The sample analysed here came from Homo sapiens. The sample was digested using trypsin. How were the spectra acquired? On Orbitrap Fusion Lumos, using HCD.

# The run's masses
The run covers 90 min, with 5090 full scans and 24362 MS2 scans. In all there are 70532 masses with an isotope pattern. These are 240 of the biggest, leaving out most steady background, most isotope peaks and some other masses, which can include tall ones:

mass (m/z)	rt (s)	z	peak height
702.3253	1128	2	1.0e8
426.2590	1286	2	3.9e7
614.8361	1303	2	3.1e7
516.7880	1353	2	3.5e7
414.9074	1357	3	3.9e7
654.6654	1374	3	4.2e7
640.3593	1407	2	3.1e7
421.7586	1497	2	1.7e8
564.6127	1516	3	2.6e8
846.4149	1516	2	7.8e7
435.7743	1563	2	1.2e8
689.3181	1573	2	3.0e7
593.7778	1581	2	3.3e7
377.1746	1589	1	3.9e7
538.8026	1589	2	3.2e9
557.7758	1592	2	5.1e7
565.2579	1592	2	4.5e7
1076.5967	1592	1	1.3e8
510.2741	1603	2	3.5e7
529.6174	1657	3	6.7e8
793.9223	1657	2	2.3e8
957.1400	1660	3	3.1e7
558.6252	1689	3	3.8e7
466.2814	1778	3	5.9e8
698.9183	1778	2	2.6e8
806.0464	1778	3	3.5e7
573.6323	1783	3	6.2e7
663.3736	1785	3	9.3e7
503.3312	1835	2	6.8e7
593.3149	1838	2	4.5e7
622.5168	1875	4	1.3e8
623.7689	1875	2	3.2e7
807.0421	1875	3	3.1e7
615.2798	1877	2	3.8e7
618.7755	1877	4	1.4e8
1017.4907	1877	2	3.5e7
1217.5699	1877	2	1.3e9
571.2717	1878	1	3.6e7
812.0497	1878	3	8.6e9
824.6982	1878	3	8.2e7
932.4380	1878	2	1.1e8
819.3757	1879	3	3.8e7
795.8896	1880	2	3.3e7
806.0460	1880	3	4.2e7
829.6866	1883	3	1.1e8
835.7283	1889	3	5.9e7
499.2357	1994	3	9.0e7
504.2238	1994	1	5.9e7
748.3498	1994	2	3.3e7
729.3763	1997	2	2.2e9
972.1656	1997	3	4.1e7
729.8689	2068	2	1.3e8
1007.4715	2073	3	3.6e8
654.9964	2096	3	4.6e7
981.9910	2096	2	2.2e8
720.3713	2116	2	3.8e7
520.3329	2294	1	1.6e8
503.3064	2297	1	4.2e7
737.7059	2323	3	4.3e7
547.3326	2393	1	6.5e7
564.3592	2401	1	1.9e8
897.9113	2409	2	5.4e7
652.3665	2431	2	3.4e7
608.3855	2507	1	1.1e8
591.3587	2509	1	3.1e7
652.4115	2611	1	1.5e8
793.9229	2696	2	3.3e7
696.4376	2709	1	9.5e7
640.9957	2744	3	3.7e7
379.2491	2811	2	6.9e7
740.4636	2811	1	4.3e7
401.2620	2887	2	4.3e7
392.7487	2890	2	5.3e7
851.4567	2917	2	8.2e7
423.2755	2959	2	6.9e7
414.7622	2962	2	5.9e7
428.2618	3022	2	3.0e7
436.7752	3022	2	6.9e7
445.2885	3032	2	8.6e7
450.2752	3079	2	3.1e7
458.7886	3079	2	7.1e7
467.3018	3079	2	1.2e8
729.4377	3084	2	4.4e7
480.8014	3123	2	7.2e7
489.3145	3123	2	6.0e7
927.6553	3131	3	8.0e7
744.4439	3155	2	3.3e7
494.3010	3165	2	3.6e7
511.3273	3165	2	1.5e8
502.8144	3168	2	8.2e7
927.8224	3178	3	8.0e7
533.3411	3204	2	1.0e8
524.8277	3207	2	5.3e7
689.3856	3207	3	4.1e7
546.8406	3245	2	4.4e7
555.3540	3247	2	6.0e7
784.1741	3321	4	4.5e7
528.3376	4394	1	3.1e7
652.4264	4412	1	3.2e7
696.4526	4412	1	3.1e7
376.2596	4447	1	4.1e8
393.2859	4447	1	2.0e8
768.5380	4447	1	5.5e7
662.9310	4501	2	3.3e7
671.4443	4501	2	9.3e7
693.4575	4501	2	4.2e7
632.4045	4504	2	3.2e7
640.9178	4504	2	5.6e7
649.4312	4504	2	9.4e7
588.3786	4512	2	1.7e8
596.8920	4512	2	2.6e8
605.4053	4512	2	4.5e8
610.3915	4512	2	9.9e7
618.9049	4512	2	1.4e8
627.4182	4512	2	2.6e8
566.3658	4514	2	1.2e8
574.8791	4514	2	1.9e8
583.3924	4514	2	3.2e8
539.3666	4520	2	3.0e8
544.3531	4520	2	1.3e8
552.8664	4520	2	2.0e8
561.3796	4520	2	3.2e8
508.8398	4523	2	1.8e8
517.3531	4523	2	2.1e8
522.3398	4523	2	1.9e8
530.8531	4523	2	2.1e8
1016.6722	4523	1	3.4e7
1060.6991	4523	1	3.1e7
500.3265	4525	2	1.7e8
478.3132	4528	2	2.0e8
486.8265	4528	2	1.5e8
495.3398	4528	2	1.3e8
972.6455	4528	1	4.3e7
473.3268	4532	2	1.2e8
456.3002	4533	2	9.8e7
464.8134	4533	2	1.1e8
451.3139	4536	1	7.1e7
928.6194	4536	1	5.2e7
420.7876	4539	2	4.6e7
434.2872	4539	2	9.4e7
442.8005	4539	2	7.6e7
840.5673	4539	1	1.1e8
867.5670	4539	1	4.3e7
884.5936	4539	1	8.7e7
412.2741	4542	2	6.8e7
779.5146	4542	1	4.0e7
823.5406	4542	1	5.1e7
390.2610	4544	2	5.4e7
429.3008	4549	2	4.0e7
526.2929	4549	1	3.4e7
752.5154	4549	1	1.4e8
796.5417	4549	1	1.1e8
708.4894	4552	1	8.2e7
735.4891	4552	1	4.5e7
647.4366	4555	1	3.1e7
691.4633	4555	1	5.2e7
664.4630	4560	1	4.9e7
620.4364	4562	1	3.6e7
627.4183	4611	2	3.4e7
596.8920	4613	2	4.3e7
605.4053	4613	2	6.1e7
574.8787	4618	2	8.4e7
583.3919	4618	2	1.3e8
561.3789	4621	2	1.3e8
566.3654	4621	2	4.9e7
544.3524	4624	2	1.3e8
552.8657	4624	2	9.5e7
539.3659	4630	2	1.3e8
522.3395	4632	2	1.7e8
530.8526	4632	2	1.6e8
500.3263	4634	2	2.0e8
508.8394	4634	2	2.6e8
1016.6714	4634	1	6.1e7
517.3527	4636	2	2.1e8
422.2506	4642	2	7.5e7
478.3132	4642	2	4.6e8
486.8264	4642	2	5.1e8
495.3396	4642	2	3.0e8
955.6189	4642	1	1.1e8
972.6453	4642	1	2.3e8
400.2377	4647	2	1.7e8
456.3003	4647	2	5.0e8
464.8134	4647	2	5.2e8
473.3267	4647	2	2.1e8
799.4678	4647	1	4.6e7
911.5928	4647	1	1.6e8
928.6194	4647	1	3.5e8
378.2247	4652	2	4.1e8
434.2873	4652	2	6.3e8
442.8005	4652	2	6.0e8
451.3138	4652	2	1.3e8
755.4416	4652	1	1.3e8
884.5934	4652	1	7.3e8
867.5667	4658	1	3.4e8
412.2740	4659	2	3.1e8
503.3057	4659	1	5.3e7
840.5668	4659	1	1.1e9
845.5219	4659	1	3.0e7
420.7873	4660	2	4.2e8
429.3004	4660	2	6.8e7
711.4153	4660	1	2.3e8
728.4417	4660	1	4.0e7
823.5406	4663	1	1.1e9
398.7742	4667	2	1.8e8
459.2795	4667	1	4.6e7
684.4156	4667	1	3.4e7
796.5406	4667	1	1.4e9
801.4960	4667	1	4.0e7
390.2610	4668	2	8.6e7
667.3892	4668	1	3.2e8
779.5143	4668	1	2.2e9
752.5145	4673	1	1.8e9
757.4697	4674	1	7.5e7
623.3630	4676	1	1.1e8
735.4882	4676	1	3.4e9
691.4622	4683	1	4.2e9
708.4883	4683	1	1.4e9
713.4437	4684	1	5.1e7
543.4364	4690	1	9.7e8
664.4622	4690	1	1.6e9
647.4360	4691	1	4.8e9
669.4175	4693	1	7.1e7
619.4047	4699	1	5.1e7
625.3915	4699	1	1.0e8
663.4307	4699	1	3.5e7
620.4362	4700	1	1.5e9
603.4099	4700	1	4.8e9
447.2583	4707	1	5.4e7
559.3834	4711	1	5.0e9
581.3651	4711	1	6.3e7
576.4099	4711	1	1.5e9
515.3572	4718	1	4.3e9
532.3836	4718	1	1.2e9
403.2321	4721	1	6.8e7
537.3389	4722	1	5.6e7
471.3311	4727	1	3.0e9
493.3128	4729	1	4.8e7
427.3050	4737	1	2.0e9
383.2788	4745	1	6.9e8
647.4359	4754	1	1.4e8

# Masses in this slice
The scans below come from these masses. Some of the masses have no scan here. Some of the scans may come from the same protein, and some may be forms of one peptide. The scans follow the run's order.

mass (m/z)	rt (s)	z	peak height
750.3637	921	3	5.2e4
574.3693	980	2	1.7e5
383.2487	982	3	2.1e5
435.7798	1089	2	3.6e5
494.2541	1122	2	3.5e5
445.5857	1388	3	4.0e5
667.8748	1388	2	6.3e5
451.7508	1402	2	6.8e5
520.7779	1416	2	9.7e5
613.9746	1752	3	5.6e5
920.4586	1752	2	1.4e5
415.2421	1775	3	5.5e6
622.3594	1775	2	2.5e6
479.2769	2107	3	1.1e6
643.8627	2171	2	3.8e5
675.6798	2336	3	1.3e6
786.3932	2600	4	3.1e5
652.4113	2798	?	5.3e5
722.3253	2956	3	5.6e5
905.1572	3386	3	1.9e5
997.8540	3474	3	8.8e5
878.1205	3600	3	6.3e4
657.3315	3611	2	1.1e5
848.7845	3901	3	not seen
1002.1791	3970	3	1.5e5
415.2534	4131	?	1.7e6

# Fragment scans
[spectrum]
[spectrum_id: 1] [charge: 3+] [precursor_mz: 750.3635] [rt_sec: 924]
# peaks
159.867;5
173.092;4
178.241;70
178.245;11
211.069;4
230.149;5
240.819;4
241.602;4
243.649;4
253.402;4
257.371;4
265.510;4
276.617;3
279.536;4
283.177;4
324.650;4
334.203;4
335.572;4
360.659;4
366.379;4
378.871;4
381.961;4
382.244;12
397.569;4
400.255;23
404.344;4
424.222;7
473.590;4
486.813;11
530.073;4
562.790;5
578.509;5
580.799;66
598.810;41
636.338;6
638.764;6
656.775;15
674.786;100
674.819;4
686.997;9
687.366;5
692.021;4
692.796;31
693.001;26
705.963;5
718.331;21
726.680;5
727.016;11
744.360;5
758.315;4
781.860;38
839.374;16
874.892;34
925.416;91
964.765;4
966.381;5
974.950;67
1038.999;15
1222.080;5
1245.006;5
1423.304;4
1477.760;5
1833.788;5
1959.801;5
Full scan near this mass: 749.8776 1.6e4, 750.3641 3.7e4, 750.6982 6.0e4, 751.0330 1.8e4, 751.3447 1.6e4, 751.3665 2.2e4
Fragment ions: 424.222 is y7++, 781.860 is y14++, 839.374 is y15++ +D, 874.892 is y16++ +A, 925.416 is y17++ +T, 974.950 is y18++ +V, 1038.999 is y19++ +K, 693.001 is y19+++, 726.680 is y20+++ +T, 173.092 is b2 +AT, 400.255 is b4 +KV, 687.366 is b7 +TAD, 283.177 is b3-H2O, 382.244 is b4-H2O, 744.360 is precursor-H2O+++, 727.016 is y20+++ isotope
Interpretation: ATKVTADGEQTGQDAERTNTR
Conf.: 0.90
Source protein: Laminin subunit alpha-2 (LAMA2, P24043)

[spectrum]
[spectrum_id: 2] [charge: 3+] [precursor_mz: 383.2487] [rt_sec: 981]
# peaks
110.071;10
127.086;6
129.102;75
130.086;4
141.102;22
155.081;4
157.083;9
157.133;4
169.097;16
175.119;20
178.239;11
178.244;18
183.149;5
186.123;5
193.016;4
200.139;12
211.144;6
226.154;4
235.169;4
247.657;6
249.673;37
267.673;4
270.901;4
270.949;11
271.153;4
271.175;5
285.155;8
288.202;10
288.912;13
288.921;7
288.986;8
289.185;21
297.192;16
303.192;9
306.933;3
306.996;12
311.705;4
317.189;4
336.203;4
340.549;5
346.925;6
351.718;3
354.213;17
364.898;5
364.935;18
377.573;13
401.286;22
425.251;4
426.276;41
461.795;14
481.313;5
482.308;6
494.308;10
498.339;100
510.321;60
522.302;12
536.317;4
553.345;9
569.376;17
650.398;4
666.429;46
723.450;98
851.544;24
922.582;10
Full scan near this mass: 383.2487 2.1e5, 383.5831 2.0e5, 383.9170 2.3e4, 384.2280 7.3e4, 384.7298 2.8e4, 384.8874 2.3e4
Fragment ions: 175.119 is y1 +R, 288.202 is y2 +I, 401.286 is y3 +L, 498.339 is y4 +P, 249.673 is y4++, 569.376 is y5 +A, 666.429 is y6 +P, 723.450 is y7 +G, 851.544 is y8 +K, 426.276 is y8++, 922.582 is y9 +A, 461.795 is y9++, 510.321 is y10++ +P, 340.549 is y10+++, 226.154 is b2 +KP, 297.192 is b3 +A, 482.308 is b5 +KG, 650.398 is b7 +PA, 271.175 is y2-NH3, 481.313 is y4-NH3, 317.189 is b7-NH3++, 377.573 is precursor-NH3+++, 127.086 is GP-CO internal, 141.102 is PA-CO internal, 155.081 is GP internal, 169.097 is PA internal, 183.149 is PL-CO internal, 186.123 is KG internal, 200.139 is AK internal, 211.144 is PL internal, 354.213 is PAKG internal, 522.302 is PAKGPA internal
Interpretation: KPAKGPAPLIR
Conf.: 0.99
Source protein: Disks large-associated protein 1 (DLGAP1, O14490)

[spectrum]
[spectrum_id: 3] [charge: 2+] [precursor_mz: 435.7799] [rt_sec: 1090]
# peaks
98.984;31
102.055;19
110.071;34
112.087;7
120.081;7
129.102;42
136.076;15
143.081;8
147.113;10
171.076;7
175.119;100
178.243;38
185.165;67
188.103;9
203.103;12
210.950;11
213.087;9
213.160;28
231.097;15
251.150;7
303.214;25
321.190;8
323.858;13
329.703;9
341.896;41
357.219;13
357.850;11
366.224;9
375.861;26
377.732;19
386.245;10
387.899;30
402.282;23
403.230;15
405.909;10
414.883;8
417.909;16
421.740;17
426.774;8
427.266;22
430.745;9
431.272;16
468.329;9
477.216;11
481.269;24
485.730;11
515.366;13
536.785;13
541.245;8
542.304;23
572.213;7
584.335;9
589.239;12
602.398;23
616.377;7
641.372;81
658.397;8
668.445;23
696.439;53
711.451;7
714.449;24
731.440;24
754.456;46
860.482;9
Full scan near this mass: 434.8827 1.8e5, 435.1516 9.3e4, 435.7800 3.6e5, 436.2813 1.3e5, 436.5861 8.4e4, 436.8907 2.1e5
Fragment ions: 175.119 is y1 +R, 403.230 is y3 +VE, 658.397 is y5 +VR, 329.703 is y5++, 386.245 is y6++ +L, 213.160 is b2 +VL, 468.329 is b4 +VR, 696.439 is b6 +VE, 542.304 is y4-NH3, 641.372 is y5-NH3, 321.190 is y5-NH3++, 754.456 is y6-NH3, 377.732 is y6-NH3++, 185.165 is a2, 668.445 is a6, 426.774 is precursor-H2O++, 427.266 is precursor-NH3++, 102.055 is imm E, 112.087 is imm R-NH3
Interpretation: VLVRVER
Conf.: 0.85
Other candidates: something else (confidence 0.15)
Source protein: Laminin subunit alpha-5 (LAMA5, O15230)

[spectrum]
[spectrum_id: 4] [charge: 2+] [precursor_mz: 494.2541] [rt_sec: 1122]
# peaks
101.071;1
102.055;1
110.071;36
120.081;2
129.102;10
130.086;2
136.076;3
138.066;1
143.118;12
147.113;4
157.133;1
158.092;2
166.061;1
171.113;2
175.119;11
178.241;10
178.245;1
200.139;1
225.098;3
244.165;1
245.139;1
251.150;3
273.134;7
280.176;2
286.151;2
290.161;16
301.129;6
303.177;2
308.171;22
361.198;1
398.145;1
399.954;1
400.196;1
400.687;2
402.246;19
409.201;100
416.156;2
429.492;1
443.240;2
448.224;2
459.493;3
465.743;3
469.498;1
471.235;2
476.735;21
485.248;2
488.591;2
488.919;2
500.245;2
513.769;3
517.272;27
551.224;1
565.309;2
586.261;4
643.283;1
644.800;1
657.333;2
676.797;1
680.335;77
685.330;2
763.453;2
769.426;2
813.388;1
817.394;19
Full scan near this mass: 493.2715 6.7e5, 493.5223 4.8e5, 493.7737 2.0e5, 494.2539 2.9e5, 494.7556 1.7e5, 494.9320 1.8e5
Fragment ions: 175.119 is y1 +R, 303.177 is y2 +Q, 402.246 is y3 +V, 517.272 is y4 +D, 680.335 is y5 +Y, 817.394 is y6 +H, 409.201 is y6++, 465.743 is y7++ +L, 171.113 is b2 +GL, 308.171 is b3 +H, 471.235 is b4 +Y, 586.261 is b5 +D, 685.330 is b6 +V, 813.388 is b7 +Q, 158.092 is y1-NH3, 286.151 is y2-NH3, 500.245 is y4-NH3, 400.196 is y6-H2O++, 400.687 is y6-NH3++, 290.161 is b3-H2O, 143.118 is a2, 280.176 is a3, 443.240 is a4, 657.333 is a6, 485.248 is precursor-H2O++, 251.150 is LH internal, 273.134 is HY-CO internal, 301.129 is HY internal, 416.156 is HYD internal, 101.071 is imm Q, 110.071 is imm H, 136.076 is imm Y
Interpretation: GLHYDVQR
Conf.: 0.99
Source protein: 5'-nucleotidase domain-containing protein 3 (NT5DC3, Q86UY8)

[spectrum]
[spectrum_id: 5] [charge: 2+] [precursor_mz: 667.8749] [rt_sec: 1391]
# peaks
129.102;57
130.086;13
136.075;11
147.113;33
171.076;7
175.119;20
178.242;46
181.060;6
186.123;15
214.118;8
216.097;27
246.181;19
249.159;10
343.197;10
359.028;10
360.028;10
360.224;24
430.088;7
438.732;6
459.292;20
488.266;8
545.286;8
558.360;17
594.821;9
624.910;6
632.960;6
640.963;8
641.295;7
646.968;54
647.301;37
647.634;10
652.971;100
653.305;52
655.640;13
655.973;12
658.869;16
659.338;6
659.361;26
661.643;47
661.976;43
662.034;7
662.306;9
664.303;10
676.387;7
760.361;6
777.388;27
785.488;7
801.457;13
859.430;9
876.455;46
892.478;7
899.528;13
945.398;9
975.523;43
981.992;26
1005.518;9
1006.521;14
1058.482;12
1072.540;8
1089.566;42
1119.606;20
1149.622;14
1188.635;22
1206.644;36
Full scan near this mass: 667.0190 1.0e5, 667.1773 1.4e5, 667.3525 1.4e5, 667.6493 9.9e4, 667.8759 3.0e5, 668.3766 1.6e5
Fragment ions: 147.113 is y1 +K, 246.181 is y2 +V, 360.224 is y3 +N, 459.292 is y4 +V, 558.360 is y5 +V, 785.488 is y7 +NI, 899.528 is y8 +N, 1149.622 is y10 +SY, 1206.644 is y11 +G, 186.123 is b2 +KG, 664.303 is b6, 777.388 is b7 +I, 876.455 is b8 +V, 438.732 is b8++, 975.523 is b9 +V, 488.266 is b9++, 1089.566 is b10 +N, 545.286 is b10++, 1188.635 is b11 +V, 594.821 is b11++, 129.102 is y1-H2O, 130.086 is y1-NH3, 343.197 is y3-NH3, 760.361 is b7-NH3, 859.430 is b8-NH3, 1072.540 is b10-NH3, 658.869 is precursor-H2O++, 659.361 is precursor-NH3++, 214.118 is VN internal, 136.075 is imm Y
Interpretation: KGSYNNIVVNVK
Conf.: 0.99
Source protein: Laminin subunit alpha-2 (LAMA2, P24043)

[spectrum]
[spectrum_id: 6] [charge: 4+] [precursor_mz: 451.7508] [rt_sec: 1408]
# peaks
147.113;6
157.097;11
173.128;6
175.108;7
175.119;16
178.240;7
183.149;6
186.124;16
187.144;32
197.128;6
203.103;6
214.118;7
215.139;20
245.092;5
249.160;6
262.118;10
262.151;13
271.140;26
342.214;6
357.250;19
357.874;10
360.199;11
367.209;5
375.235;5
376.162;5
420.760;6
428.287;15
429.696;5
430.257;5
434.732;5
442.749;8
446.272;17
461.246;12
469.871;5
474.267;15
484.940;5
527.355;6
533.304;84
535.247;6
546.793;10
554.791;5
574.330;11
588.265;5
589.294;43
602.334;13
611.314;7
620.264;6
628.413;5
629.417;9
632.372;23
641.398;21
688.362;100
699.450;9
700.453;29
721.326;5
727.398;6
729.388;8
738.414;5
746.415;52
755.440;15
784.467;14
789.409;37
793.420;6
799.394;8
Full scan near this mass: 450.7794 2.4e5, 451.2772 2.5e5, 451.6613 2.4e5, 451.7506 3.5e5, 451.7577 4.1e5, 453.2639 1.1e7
Fragment ions: none
Interpretation: unidentified
Several fragments fit a peptide of similar m/z: GVNVSALSR (2+), giving 157.097 is b2, 175.119 is y1, 262.151 is y2, 271.140 is b3, 375.235 is y3, 446.272 is y4, 533.304 is y5, 632.372 is y6, 746.415 is y7

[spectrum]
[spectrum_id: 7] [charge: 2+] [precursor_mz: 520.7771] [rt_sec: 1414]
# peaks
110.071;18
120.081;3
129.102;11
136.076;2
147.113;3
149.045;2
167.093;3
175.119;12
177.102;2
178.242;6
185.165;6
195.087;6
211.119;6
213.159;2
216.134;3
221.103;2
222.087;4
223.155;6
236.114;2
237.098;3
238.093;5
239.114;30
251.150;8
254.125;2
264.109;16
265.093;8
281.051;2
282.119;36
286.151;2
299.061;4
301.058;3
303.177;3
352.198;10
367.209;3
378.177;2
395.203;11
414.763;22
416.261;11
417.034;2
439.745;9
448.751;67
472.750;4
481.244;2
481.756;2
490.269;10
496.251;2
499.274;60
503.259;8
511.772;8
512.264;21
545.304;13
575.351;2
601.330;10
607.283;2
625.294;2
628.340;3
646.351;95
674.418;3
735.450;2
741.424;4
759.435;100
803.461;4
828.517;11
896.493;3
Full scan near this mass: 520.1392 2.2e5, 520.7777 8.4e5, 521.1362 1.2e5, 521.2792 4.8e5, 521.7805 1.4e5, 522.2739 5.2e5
Fragment ions: 175.119 is y1 +R, 303.177 is y2 +Q, 416.261 is y3 +L, 545.304 is y4 +E, 367.209 is b3 +[Gln->pyro-Glu]-QRV, 496.251 is b4 +E, 625.294 is b5 +E, 286.151 is y2-NH3, 607.283 is b5-H2O, 511.772 is precursor-H2O++, 512.264 is precursor-NH3++
Interpretation: [Gln->pyro-Glu]-QRVEELQR
Conf.: 0.90
Source protein: Oxysterol-binding protein-related protein 6 (OSBPL6, Q9BZF3)

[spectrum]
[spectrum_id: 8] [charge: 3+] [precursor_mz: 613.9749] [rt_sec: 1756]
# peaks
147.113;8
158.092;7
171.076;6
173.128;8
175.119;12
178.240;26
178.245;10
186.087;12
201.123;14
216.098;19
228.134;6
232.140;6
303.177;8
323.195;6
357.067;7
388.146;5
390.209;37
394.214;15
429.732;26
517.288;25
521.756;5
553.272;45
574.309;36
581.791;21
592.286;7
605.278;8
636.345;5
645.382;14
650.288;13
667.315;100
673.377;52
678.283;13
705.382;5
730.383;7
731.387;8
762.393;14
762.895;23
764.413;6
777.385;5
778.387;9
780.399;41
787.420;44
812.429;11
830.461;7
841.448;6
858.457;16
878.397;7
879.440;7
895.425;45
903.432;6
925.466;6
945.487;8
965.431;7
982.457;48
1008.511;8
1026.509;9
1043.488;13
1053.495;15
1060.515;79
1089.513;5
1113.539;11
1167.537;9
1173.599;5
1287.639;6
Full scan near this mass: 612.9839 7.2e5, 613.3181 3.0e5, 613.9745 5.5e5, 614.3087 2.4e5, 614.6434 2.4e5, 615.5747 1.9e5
Fragment ions: 175.119 is y1 +R, 232.140 is y2 +G, 303.177 is y3 +A, 390.209 is y4 +S, 553.272 is y5 +Y, 667.315 is y6 +N, 780.399 is y7 +I, 895.425 is y8 +D, 982.457 is y9 +S, 1053.495 is y10 +A, 1167.537 is y11 +N, 517.288 is b4, 574.309 is b5 +G, 673.377 is b6 +V, 787.420 is b7 +N, 394.214 is b7++, 858.457 is b8 +A, 429.732 is b8++, 945.487 is b9 +S, 1060.515 is b10 +D, 1173.599 is b11 +I, 1287.639 is b12 +N, 158.092 is y1-NH3, 650.288 is y6-NH3, 762.393 is y7-H2O, 878.397 is y8-NH3, 965.431 is y9-NH3, 1043.488 is b10-NH3, 521.756 is b10-H2O++, 645.382 is a6, 830.461 is a8, 186.087 is NA internal, 216.098 is SAG internal, 228.134 is IN internal, 388.146 is NASD internal
Interpretation: NRFVGVNASDINYSAGR
Conf.: 0.99
Source protein: Prostaglandin reductase 3 (PTGR3, Q8N4Q0)

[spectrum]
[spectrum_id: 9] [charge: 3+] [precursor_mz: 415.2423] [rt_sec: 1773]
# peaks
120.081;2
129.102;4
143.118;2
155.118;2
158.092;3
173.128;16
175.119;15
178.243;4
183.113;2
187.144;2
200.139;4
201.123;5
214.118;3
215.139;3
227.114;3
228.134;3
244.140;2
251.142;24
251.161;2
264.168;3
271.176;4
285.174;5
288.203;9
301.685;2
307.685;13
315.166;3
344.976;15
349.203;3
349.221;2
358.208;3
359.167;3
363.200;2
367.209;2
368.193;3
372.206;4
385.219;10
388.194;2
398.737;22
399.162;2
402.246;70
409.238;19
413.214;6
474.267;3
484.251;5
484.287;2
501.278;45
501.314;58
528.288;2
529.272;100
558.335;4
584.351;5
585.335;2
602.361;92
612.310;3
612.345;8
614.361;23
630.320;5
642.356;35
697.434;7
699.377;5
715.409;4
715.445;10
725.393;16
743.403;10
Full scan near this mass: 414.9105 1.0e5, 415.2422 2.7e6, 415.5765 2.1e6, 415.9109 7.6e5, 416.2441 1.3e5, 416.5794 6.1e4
Fragment ions: 175.119 is y1 +R, 288.203 is y2 +L, 402.246 is y3 +N, 501.314 is y4 +V, 251.161 is y4++, 602.361 is y5 +T, 301.685 is y5++, 715.445 is y6 +L, 244.140 is b2 +SR, 359.167 is b3 +D, 529.272 is b5 +GL, 642.356 is b6 +L, 743.403 is b7 +T, 372.206 is b7++, 158.092 is y1-NH3, 271.176 is y2-NH3, 385.219 is y3-NH3, 484.287 is y4-NH3, 584.351 is y5-H2O, 585.335 is y5-NH3, 697.434 is y6-H2O, 349.221 is y6-H2O++, 227.114 is b2-NH3, 399.162 is b4-NH3, 725.393 is b7-H2O, 363.200 is b7-H2O++, 501.278 is a5, 614.361 is a6, 715.409 is a7, 409.238 is precursor-H2O+++, 173.128 is TV-CO internal, 183.113 is TV-H2O internal, 187.144 is LT-CO internal, 200.139 is NL-CO internal, 201.123 is TV internal, 214.118 is VN internal, 215.139 is LT internal, 228.134 is NL internal, 315.166 is TVN internal
Interpretation: SRDGLLTVNLR
Conf.: 0.99
Source protein: Pleckstrin homology domain-containing family B member 1 (PLEKHB1, Q9UF11)

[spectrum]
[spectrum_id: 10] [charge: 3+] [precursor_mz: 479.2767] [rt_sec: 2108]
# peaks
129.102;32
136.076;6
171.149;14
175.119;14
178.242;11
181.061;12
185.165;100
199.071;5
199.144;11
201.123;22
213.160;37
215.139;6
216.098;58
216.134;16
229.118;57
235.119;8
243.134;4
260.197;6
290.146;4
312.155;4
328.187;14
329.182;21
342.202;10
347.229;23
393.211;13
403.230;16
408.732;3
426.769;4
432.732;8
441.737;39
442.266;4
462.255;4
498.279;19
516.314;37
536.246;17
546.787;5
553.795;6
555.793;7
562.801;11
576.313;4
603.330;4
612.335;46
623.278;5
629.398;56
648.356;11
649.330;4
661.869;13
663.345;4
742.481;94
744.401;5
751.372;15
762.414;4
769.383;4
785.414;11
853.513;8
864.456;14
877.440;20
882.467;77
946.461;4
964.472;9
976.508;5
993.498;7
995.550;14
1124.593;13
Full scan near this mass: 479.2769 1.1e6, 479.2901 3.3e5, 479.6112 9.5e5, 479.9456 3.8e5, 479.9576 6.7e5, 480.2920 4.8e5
Fragment ions: 260.197 is y2 +KL, 347.229 is y3 +S, 462.255 is y4 +N[Deamidated], 648.356 is y6 +SV, 785.414 is y7 +H, 393.211 is y7++, 882.467 is y8 +P, 441.737 is y8++, 995.550 is y9 +L, 498.279 is y9++, 1124.593 is y10 +E, 562.801 is y10++, 612.335 is y11++ +V, 661.869 is y12++ +V, 213.160 is b2 +IV, 864.456 is y8-H2O, 432.732 is y8-H2O++, 553.795 is y10-H2O++, 603.330 is y11-H2O++, 185.165 is a2, 171.149 is VV-CO internal, 199.144 is VV internal, 201.123 is VE-CO internal, 215.139 is EL-CO internal, 216.134 is SK internal, 229.118 is VE internal, 235.119 is PH internal, 243.134 is EL internal, 328.187 is VVE internal, 342.202 is VEL internal, 536.246 is PHSVN[Deamidated] internal, 623.278 is PHSVN[Deamidated]S internal
Interpretation: IVVELPHSVN[Deamidated]SKL
Conf.: 0.99
Source protein: Prostaglandin reductase 3 (PTGR3, Q8N4Q0)

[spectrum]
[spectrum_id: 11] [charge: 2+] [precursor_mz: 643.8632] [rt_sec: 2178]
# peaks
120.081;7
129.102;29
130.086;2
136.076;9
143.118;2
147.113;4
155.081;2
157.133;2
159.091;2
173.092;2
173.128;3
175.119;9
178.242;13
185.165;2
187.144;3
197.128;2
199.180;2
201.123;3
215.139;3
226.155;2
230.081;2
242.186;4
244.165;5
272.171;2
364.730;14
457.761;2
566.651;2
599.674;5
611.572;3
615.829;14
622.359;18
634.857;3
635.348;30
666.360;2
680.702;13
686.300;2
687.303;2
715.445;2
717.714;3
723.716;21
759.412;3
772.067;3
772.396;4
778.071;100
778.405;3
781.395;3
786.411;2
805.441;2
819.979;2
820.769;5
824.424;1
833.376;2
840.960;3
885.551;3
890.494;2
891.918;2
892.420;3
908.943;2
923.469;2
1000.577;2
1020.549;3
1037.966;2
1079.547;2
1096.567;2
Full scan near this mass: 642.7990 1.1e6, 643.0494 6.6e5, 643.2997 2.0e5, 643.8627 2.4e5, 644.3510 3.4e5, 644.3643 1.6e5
Fragment ions: 175.119 is y1 +R, 715.445 is y6, 885.551 is y8 +GL, 1000.577 is y9 +D, 786.411 is b7, 634.857 is precursor-H2O++, 635.348 is precursor-NH3++
Interpretation: [Carbamyl]-SRDGLLTVNLR
Conf.: 0.35
Other candidates: something else (confidence 0.65)
Source protein: Pleckstrin homology domain-containing family B member 1 (PLEKHB1, Q9UF11), if the peptide is right

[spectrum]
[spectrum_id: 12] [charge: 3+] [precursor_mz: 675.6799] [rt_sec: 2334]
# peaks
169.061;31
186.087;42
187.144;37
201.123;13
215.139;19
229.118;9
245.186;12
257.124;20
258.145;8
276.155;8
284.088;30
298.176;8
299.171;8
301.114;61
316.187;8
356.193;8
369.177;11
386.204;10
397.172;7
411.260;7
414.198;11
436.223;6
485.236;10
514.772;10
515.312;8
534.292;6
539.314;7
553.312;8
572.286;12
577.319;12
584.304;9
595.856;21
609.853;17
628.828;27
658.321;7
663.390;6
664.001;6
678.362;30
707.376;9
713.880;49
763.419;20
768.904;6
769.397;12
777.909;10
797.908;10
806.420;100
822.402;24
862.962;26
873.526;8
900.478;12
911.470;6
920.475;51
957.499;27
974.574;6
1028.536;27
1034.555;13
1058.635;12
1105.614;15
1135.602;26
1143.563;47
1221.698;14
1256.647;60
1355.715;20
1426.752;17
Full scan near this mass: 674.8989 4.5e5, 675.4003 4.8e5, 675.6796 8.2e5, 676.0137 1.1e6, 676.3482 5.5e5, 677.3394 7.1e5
Fragment ions: 276.155 is y2 +EK, 577.319 is y5 +STL, 763.419 is y7 +SV, 900.478 is y8 +H, 957.499 is y9 +G, 1028.536 is y10 +A, 514.772 is y10++, 1143.563 is y11 +D, 572.286 is y11++, 1256.647 is y12 +L, 628.828 is y12++, 1355.715 is y13 +V, 678.362 is y13++, 1426.752 is y14 +A, 713.880 is y14++, 777.909 is y15++ +Q, 806.420 is y16++ +G, 862.962 is y17++ +L, 920.475 is y18++ +D, 186.087 is b2 +GQ, 301.114 is b3 +D, 414.198 is b4 +L, 258.145 is y2-H2O, 768.904 is y15-H2O++, 797.908 is y16-NH3++, 911.470 is y18-H2O++, 169.061 is b2-NH3, 284.088 is b3-NH3, 397.172 is b4-NH3, 386.204 is a4, 201.123 is DL-CO internal, 229.118 is DL internal, 257.124 is GQA internal, 299.171 is LGQ internal, 356.193 is GQAV internal
Interpretation: GQDLGQAVLDAGHSVSTLEK
Conf.: 0.99
Source protein: Laminin subunit alpha-5 (LAMA5, O15230)
Likely also present: TLTIVDTGIGMTK (2+), giving 215.139 is b2, 316.187 is b3, 436.223 is y4, 707.376 is y7, 822.402 is y8, 1034.555 is y10, 1135.602 is y11

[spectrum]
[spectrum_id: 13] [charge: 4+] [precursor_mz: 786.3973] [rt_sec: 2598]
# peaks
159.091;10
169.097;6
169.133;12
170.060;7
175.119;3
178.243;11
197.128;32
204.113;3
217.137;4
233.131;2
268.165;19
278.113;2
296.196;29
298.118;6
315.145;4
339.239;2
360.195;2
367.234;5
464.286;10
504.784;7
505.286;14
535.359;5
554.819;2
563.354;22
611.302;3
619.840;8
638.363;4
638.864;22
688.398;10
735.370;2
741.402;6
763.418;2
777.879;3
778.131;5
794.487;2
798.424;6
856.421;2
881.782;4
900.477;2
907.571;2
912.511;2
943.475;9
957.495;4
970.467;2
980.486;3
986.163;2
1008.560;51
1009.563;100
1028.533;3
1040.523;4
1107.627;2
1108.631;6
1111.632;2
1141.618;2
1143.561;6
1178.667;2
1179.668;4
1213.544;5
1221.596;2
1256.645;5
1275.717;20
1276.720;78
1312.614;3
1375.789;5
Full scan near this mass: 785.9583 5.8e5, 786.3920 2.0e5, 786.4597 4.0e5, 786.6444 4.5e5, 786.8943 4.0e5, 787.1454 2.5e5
Relative to scan 12, the neutral mass is about 1117.54 Da heavier. The peaks in common include that scan's y7, y8, y9, y10, y11 and y12.
Fragment ions: 763.418 is y7, 900.477 is y8 +H, 957.495 is y9 +G, 1028.533 is y10 +A, 1143.561 is y11 +D, 1256.645 is y12 +L, 881.782 is y25+++, 943.475 is y27+++ +GQ, 986.163 is y28+++ +Q, 315.145 is b2 +WQ, 298.118 is b2-NH3, 159.091 is imm W
Interpretation: WQGQYEGLRGQDLGQAVLDAGHSVSTLEK
Conf.: 0.90
Source protein: Laminin subunit alpha-5 (LAMA5, O15230)

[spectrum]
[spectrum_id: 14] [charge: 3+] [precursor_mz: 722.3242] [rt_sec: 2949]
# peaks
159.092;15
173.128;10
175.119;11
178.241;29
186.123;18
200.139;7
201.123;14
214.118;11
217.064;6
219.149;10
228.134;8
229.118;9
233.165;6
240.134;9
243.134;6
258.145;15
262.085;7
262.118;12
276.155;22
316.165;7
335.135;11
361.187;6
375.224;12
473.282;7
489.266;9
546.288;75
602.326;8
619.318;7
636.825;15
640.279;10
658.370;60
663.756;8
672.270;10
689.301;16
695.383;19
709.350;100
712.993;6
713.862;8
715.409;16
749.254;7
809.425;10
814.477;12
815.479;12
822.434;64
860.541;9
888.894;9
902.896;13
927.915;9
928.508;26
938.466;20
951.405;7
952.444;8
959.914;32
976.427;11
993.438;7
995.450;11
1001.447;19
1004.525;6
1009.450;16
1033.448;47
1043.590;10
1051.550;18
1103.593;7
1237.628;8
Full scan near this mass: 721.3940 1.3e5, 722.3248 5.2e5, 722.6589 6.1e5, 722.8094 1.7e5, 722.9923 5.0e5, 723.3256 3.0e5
Fragment ions: none
Interpretation: none found

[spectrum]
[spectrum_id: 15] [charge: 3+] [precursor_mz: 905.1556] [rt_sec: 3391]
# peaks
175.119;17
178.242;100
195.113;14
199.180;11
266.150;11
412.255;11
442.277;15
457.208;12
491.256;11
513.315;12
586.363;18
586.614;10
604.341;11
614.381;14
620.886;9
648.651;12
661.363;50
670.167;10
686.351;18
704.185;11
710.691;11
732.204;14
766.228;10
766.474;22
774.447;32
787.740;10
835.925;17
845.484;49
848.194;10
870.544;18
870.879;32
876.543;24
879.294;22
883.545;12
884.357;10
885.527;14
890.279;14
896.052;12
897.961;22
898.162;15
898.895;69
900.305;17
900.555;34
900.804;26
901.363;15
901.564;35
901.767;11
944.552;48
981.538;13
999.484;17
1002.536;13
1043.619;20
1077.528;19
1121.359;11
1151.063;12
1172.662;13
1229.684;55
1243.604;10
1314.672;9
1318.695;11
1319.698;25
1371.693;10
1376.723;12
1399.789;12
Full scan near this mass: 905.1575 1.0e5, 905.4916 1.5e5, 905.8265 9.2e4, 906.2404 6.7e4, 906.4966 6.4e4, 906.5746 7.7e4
Fragment ions: 175.119 is y1 +R, 491.256 is y5, 604.341 is y6 +L, 661.363 is y7 +G, 774.447 is y8 +L, 845.484 is y9 +A, 944.552 is y10 +V, 1043.619 is y11 +V, 1172.662 is y12 +E, 1229.684 is y13 +G, 1399.789 is y15 +GI, 412.255 is b4, 981.538 is b9, 1314.672 is b12 +GFE, 1371.693 is b13 +G, 686.351 is b13++, 835.925 is b16++ +IGE, 266.150 is b3-H2O, 457.208 is PPFD internal
Interpretation: PSVKPPFDIGFEGIGEVVALGLSASAR
Conf.: 0.99
Source protein: Prostaglandin reductase 3 (PTGR3, Q8N4Q0)

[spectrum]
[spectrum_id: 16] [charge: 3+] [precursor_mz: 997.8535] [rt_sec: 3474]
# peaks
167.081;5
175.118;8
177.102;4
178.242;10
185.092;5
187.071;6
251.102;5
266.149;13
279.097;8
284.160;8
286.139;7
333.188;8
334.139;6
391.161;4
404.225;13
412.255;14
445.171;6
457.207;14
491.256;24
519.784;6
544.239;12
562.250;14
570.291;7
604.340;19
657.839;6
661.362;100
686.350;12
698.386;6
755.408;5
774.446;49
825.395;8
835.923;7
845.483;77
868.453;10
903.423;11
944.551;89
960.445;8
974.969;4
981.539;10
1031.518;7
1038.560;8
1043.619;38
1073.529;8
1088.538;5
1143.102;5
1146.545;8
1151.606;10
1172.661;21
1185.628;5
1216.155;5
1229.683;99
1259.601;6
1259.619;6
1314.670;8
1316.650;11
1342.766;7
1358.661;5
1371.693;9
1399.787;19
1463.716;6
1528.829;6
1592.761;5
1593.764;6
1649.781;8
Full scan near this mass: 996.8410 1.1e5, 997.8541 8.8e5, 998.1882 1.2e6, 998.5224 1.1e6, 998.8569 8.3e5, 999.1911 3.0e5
Compared with scan 15, the neutral mass is about 278.09 Da heavier. The peaks in common include scan 15's y7, y8, y9, y10, y11, y12, y13 and y15. Shifted by that mass, divided by the ion's charge: scan 15's b9 to 1259.619 (b11 here), b12 to 1592.761 (b14 here), b13 to 1649.781 (b15 here), b13++ to 825.395 (b15++ here), b16++ to 974.969 (b18++ here).
Fragment ions: 175.118 is y1 +R, 333.188 is y3 +SA, 404.225 is y4 +A, 491.256 is y5 +S, 604.340 is y6 +L, 661.362 is y7 +G, 774.446 is y8 +L, 845.483 is y9 +A, 944.551 is y10 +V, 1043.619 is y11 +V, 1172.661 is y12 +E, 1229.683 is y13 +G, 1342.766 is y14 +I, 1399.787 is y15 +G, 1528.829 is y16 +E, 1151.606 is y23++, 279.097 is b2 +YD, 562.250 is b5 +PSV, 1031.518 is b9, 1146.545 is b10 +D, 1259.619 is b11 +I, 1316.650 is b12 +G, 1463.716 is b13 +F, 1592.761 is b14 +E, 1649.781 is b15 +G, 825.395 is b15++, 974.969 is b18++ +IGE, 1143.102 is y23-NH3++, 445.171 is b4-H2O, 544.239 is b5-H2O, 251.102 is a2, 167.081 is PS-H2O internal, 185.092 is PS internal, 187.071 is EG internal, 266.149 is PSV-H2O internal, 284.160 is PSV internal, 286.139 is DIG internal, 334.139 is GFE internal, 391.161 is GFEG internal, 412.255 is PSVK internal, 457.207 is PPFD internal, 570.291 is PPFDI internal, 1593.764 is b14 isotope
Interpretation: YDPSVKPPFDIGFEGIGEVVALGLSASAR
Conf.: 0.99
Source protein: Prostaglandin reductase 3 (PTGR3, Q8N4Q0)

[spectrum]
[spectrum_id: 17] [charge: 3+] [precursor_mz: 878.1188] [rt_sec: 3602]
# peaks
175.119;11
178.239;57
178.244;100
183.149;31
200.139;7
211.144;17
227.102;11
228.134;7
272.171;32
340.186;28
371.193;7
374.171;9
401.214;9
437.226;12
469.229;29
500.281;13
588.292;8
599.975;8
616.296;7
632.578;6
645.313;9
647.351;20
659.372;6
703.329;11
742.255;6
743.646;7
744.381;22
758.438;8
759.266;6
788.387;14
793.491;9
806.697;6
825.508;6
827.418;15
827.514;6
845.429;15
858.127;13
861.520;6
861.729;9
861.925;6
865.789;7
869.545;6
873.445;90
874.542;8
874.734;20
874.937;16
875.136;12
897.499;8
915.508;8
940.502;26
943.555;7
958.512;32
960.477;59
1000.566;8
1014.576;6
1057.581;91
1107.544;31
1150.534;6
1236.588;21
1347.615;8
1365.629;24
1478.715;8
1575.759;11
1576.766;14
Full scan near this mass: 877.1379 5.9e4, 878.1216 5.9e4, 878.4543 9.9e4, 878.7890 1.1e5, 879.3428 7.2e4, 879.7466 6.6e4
Fragment ions: 175.119 is y1 +R, 272.171 is y2 +P, 401.214 is y3 +E, 500.281 is y4 +V, 647.351 is y5 +F, 873.445 is y7 +PE, 437.226 is y7++, 960.477 is y8 +S, 1107.544 is y9 +F, 1236.588 is y10 +E, 1365.629 is y11 +E, 1478.715 is y12 +I, 1575.759 is y13 +P, 788.387 is y13++, 588.292 is b4, 645.313 is b5 +G, 744.381 is b6 +V, 845.429 is b7 +T, 958.512 is b8 +L, 1057.581 is b9 +V, 1347.615 is y11-H2O, 827.418 is b7-H2O, 940.502 is b8-H2O, 183.149 is PI-CO internal, 211.144 is PI internal, 227.102 is PE internal, 340.186 is PIE internal, 374.171 is PEF internal, 469.229 is PIEE internal, 616.296 is PIEEF internal, 703.329 is PIEEFS internal, 1576.766 is y13 isotope
Interpretation: [Carbamyl]-FFLHGVTLVPIEEFSPEFVEPR
Conf.: 0.80
Other candidates: something else (confidence 0.20)
Source protein: Laminin subunit alpha-5 (LAMA5, O15230), if the peptide is right

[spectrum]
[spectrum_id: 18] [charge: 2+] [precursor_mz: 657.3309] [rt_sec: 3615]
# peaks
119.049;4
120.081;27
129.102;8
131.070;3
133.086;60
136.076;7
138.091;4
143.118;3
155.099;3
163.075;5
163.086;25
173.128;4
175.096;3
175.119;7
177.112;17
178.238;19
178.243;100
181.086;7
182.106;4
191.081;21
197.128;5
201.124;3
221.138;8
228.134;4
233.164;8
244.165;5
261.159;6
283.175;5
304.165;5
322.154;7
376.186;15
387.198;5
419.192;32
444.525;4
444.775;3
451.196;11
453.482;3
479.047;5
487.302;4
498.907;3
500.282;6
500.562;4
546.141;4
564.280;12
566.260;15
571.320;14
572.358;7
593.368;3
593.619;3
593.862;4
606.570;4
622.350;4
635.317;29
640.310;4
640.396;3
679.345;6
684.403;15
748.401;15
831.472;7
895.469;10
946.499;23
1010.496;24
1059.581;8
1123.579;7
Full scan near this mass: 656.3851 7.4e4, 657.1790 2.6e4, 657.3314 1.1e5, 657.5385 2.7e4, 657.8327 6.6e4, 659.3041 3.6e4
Fragment ions: 175.119 is y1 +R, 322.154 is y2 +M[Oxidation], 451.196 is y3 +E, 564.280 is y4 +I, 635.317 is y5 +A, 748.401 is y6 +L, 895.469 is y7 +F, 1010.496 is y8 +D, 1123.579 is y9 +I, 191.081 is b1 +[Carbamyl]-F, 304.165 is b2 +I, 419.192 is b3 +D, 566.260 is b4 +F, 679.345 is b5 +L, 387.198 is y3-CH4SO, 500.282 is y4-CH4SO, 571.320 is y5-CH4SO, 684.403 is y6-CH4SO, 831.472 is y7-CH4SO, 946.499 is y8-CH4SO, 1059.581 is y9-CH4SO, 163.086 is a1, 376.186 is IDF internal, 120.081 is imm F
Interpretation: [Carbamyl]-FIDFLAIEM[Oxidation]R
Conf.: 0.90
Source protein: Laminin subunit alpha-2 (LAMA2, P24043)

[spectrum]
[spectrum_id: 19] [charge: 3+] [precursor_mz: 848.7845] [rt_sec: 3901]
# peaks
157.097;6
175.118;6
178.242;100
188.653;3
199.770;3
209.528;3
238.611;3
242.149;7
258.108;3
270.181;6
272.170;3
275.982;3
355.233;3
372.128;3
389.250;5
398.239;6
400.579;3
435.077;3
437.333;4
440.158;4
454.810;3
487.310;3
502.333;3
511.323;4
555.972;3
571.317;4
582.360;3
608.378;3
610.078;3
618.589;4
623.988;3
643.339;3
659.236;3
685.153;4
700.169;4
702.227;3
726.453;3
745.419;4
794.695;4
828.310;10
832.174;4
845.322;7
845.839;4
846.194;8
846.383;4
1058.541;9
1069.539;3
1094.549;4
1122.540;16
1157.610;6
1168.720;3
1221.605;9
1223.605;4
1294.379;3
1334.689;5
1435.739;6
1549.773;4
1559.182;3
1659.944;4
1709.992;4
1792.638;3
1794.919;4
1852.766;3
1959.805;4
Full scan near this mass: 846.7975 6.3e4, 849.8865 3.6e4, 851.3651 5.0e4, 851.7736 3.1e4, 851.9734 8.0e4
Fragment ions: 175.118 is y1 +R, 389.250 is y3 +LT, 502.333 is y4 +L, 745.419 is y6 +NE, 1122.540 is y9 +TEM[Oxidation], 1221.605 is y10 +V, 1334.689 is y11 +L, 1435.739 is y12 +T, 1549.773 is y13 +N, 157.097 is b1 +[Carbamyl]-L, 270.181 is b2 +I, 398.239 is b3 +Q, 511.323 is b4 +L, 582.360 is b5 +A, 1058.541 is y9-CH4SO, 1157.610 is y10-CH4SO, 258.108 is AEG internal, 355.233 is IQL internal
Interpretation: [Carbamyl]-LIQLAEGNLNTLVTEM[Oxidation]NELLTR
Conf.: 0.90
Source protein: Laminin subunit alpha-2 (LAMA2, P24043)

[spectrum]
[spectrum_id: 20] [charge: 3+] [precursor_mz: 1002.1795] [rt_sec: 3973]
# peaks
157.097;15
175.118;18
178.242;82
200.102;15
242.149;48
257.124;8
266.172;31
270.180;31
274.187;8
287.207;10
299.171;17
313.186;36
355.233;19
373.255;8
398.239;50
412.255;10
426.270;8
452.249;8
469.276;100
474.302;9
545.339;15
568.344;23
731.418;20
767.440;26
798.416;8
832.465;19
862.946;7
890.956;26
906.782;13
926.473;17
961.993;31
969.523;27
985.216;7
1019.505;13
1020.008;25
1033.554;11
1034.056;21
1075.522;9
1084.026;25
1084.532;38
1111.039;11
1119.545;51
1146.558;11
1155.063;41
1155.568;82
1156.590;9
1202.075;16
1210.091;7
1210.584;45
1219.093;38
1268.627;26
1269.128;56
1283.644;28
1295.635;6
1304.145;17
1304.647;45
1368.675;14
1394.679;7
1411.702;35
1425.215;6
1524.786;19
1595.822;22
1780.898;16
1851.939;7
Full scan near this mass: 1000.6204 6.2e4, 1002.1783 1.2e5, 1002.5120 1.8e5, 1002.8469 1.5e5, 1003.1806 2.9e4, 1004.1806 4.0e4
Fragment ions: 175.118 is y1 +R, 274.187 is y2 +V, 373.255 is y3 +V, 474.302 is y4 +T, 545.339 is y5 +A, 731.418 is y6 +W, 832.465 is y7 +T, 969.523 is y8 +H, 1283.644 is y11 +QAD, 1411.702 is y12 +Q, 1524.786 is y13 +L, 1595.822 is y14 +A, 798.416 is y14++, 1780.898 is y16 +GQ, 890.956 is y16++, 1851.939 is y17 +A, 926.473 is y17++, 961.993 is y18++ +A, 1019.505 is y19++ +D, 1084.026 is y20++ +E, 1119.545 is y21++ +A, 1155.063 is y22++ +A, 1219.093 is y23++ +Q, 1268.627 is y24++ +V, 1304.145 is y25++ +A, 157.097 is b1 +[Carbamyl]-I, 270.180 is b2 +L, 398.239 is b3 +Q, 469.276 is b4 +A, 568.344 is b5 +V, 767.440 is b7 +QA, 1394.679 is y12-NH3, 1075.522 is y20-NH3++, 1111.039 is y21-NH3++, 1146.558 is y22-NH3++, 1210.091 is y23-H2O++, 1210.584 is y23-NH3++, 1295.635 is y25-NH3++, 452.249 is b4-NH3, 200.102 is QA internal, 242.149 is LQ internal, 257.124 is QQ internal, 299.171 is QAV internal, 313.186 is LQA internal, 412.255 is LQAV internal, 1020.008 is y19++ isotope, 1084.532 is y20++ isotope, 1155.568 is y22++ isotope, 1269.128 is y24++ isotope, 1304.647 is y25++ isotope
Interpretation: [Carbamyl]-ILQAVQAAEDAAGQALQQADHTWATVVR
Conf.: 0.85
Other candidates: something else (confidence 0.15)
Source protein: Laminin subunit alpha-5 (LAMA5, O15230)

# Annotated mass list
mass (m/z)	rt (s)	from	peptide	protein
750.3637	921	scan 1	ATKVTADGEQTGQDAERTNTR	LAMA2
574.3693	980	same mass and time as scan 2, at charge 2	KPAKGPAPLIR	DLGAP1
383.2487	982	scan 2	KPAKGPAPLIR	DLGAP1
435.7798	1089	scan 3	VLVRVER	LAMA5
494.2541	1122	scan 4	GLHYDVQR	NT5DC3
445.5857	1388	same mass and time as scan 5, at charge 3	KGSYNNIVVNVK	LAMA2
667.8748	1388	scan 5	KGSYNNIVVNVK	LAMA2
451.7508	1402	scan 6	unknown	-
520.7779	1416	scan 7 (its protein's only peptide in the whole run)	[Gln->pyro-Glu]-QRVEELQR	OSBPL6 (rests on one peptide)
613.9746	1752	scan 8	NRFVGVNASDINYSAGR	PTGR3
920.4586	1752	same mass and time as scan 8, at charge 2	NRFVGVNASDINYSAGR	PTGR3
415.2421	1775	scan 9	SRDGLLTVNLR	PLEKHB1
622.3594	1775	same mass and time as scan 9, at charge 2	SRDGLLTVNLR	PLEKHB1
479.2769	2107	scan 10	IVVELPHSVN[Deamidated]SKL	PTGR3
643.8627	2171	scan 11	[Carbamyl]-SRDGLLTVNLR (only a guess)	PLEKHB1, if the peptide is right
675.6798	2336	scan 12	GQDLGQAVLDAGHSVSTLEK	LAMA5
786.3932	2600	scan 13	WQGQYEGLRGQDLGQAVLDAGHSVSTLEK	LAMA5
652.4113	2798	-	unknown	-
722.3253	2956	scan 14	unknown	-
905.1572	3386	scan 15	PSVKPPFDIGFEGIGEVVALGLSASAR	PTGR3
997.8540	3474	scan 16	YDPSVKPPFDIGFEGIGEVVALGLSASAR	PTGR3
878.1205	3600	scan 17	[Carbamyl]-FFLHGVTLVPIEEFSPEFVEPR (uncertain)	LAMA5, if the peptide is right
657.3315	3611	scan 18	[Carbamyl]-FIDFLAIEM[Oxidation]R	LAMA2
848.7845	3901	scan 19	[Carbamyl]-LIQLAEGNLNTLVTEM[Oxidation]NELLTR	LAMA2
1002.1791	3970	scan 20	[Carbamyl]-ILQAVQAAEDAAGQALQQADHTWATVVR	LAMA5
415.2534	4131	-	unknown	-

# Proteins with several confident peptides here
- Scans 1, 5, 18 and 19: 4 peptides of Laminin subunit alpha-2 (LAMA2, P24043). These scans cover residues 1632-1674, 2164-2175 and 2191-2200 of its 3122 residues.
- Scans 3, 12, 13 and 20: 4 peptides of Laminin subunit alpha-5 (LAMA5, O15230). These scans cover residues 2528-2555, 2660-2688 and 3039-3045 of its 3695 residues. Scan 17 may belong here too.
- Scans 8, 10, 15 and 16: 4 peptides of Prostaglandin reductase 3 (PTGR3, Q8N4Q0). These scans cover residues 69-114 and 365-377 of its 377 residues.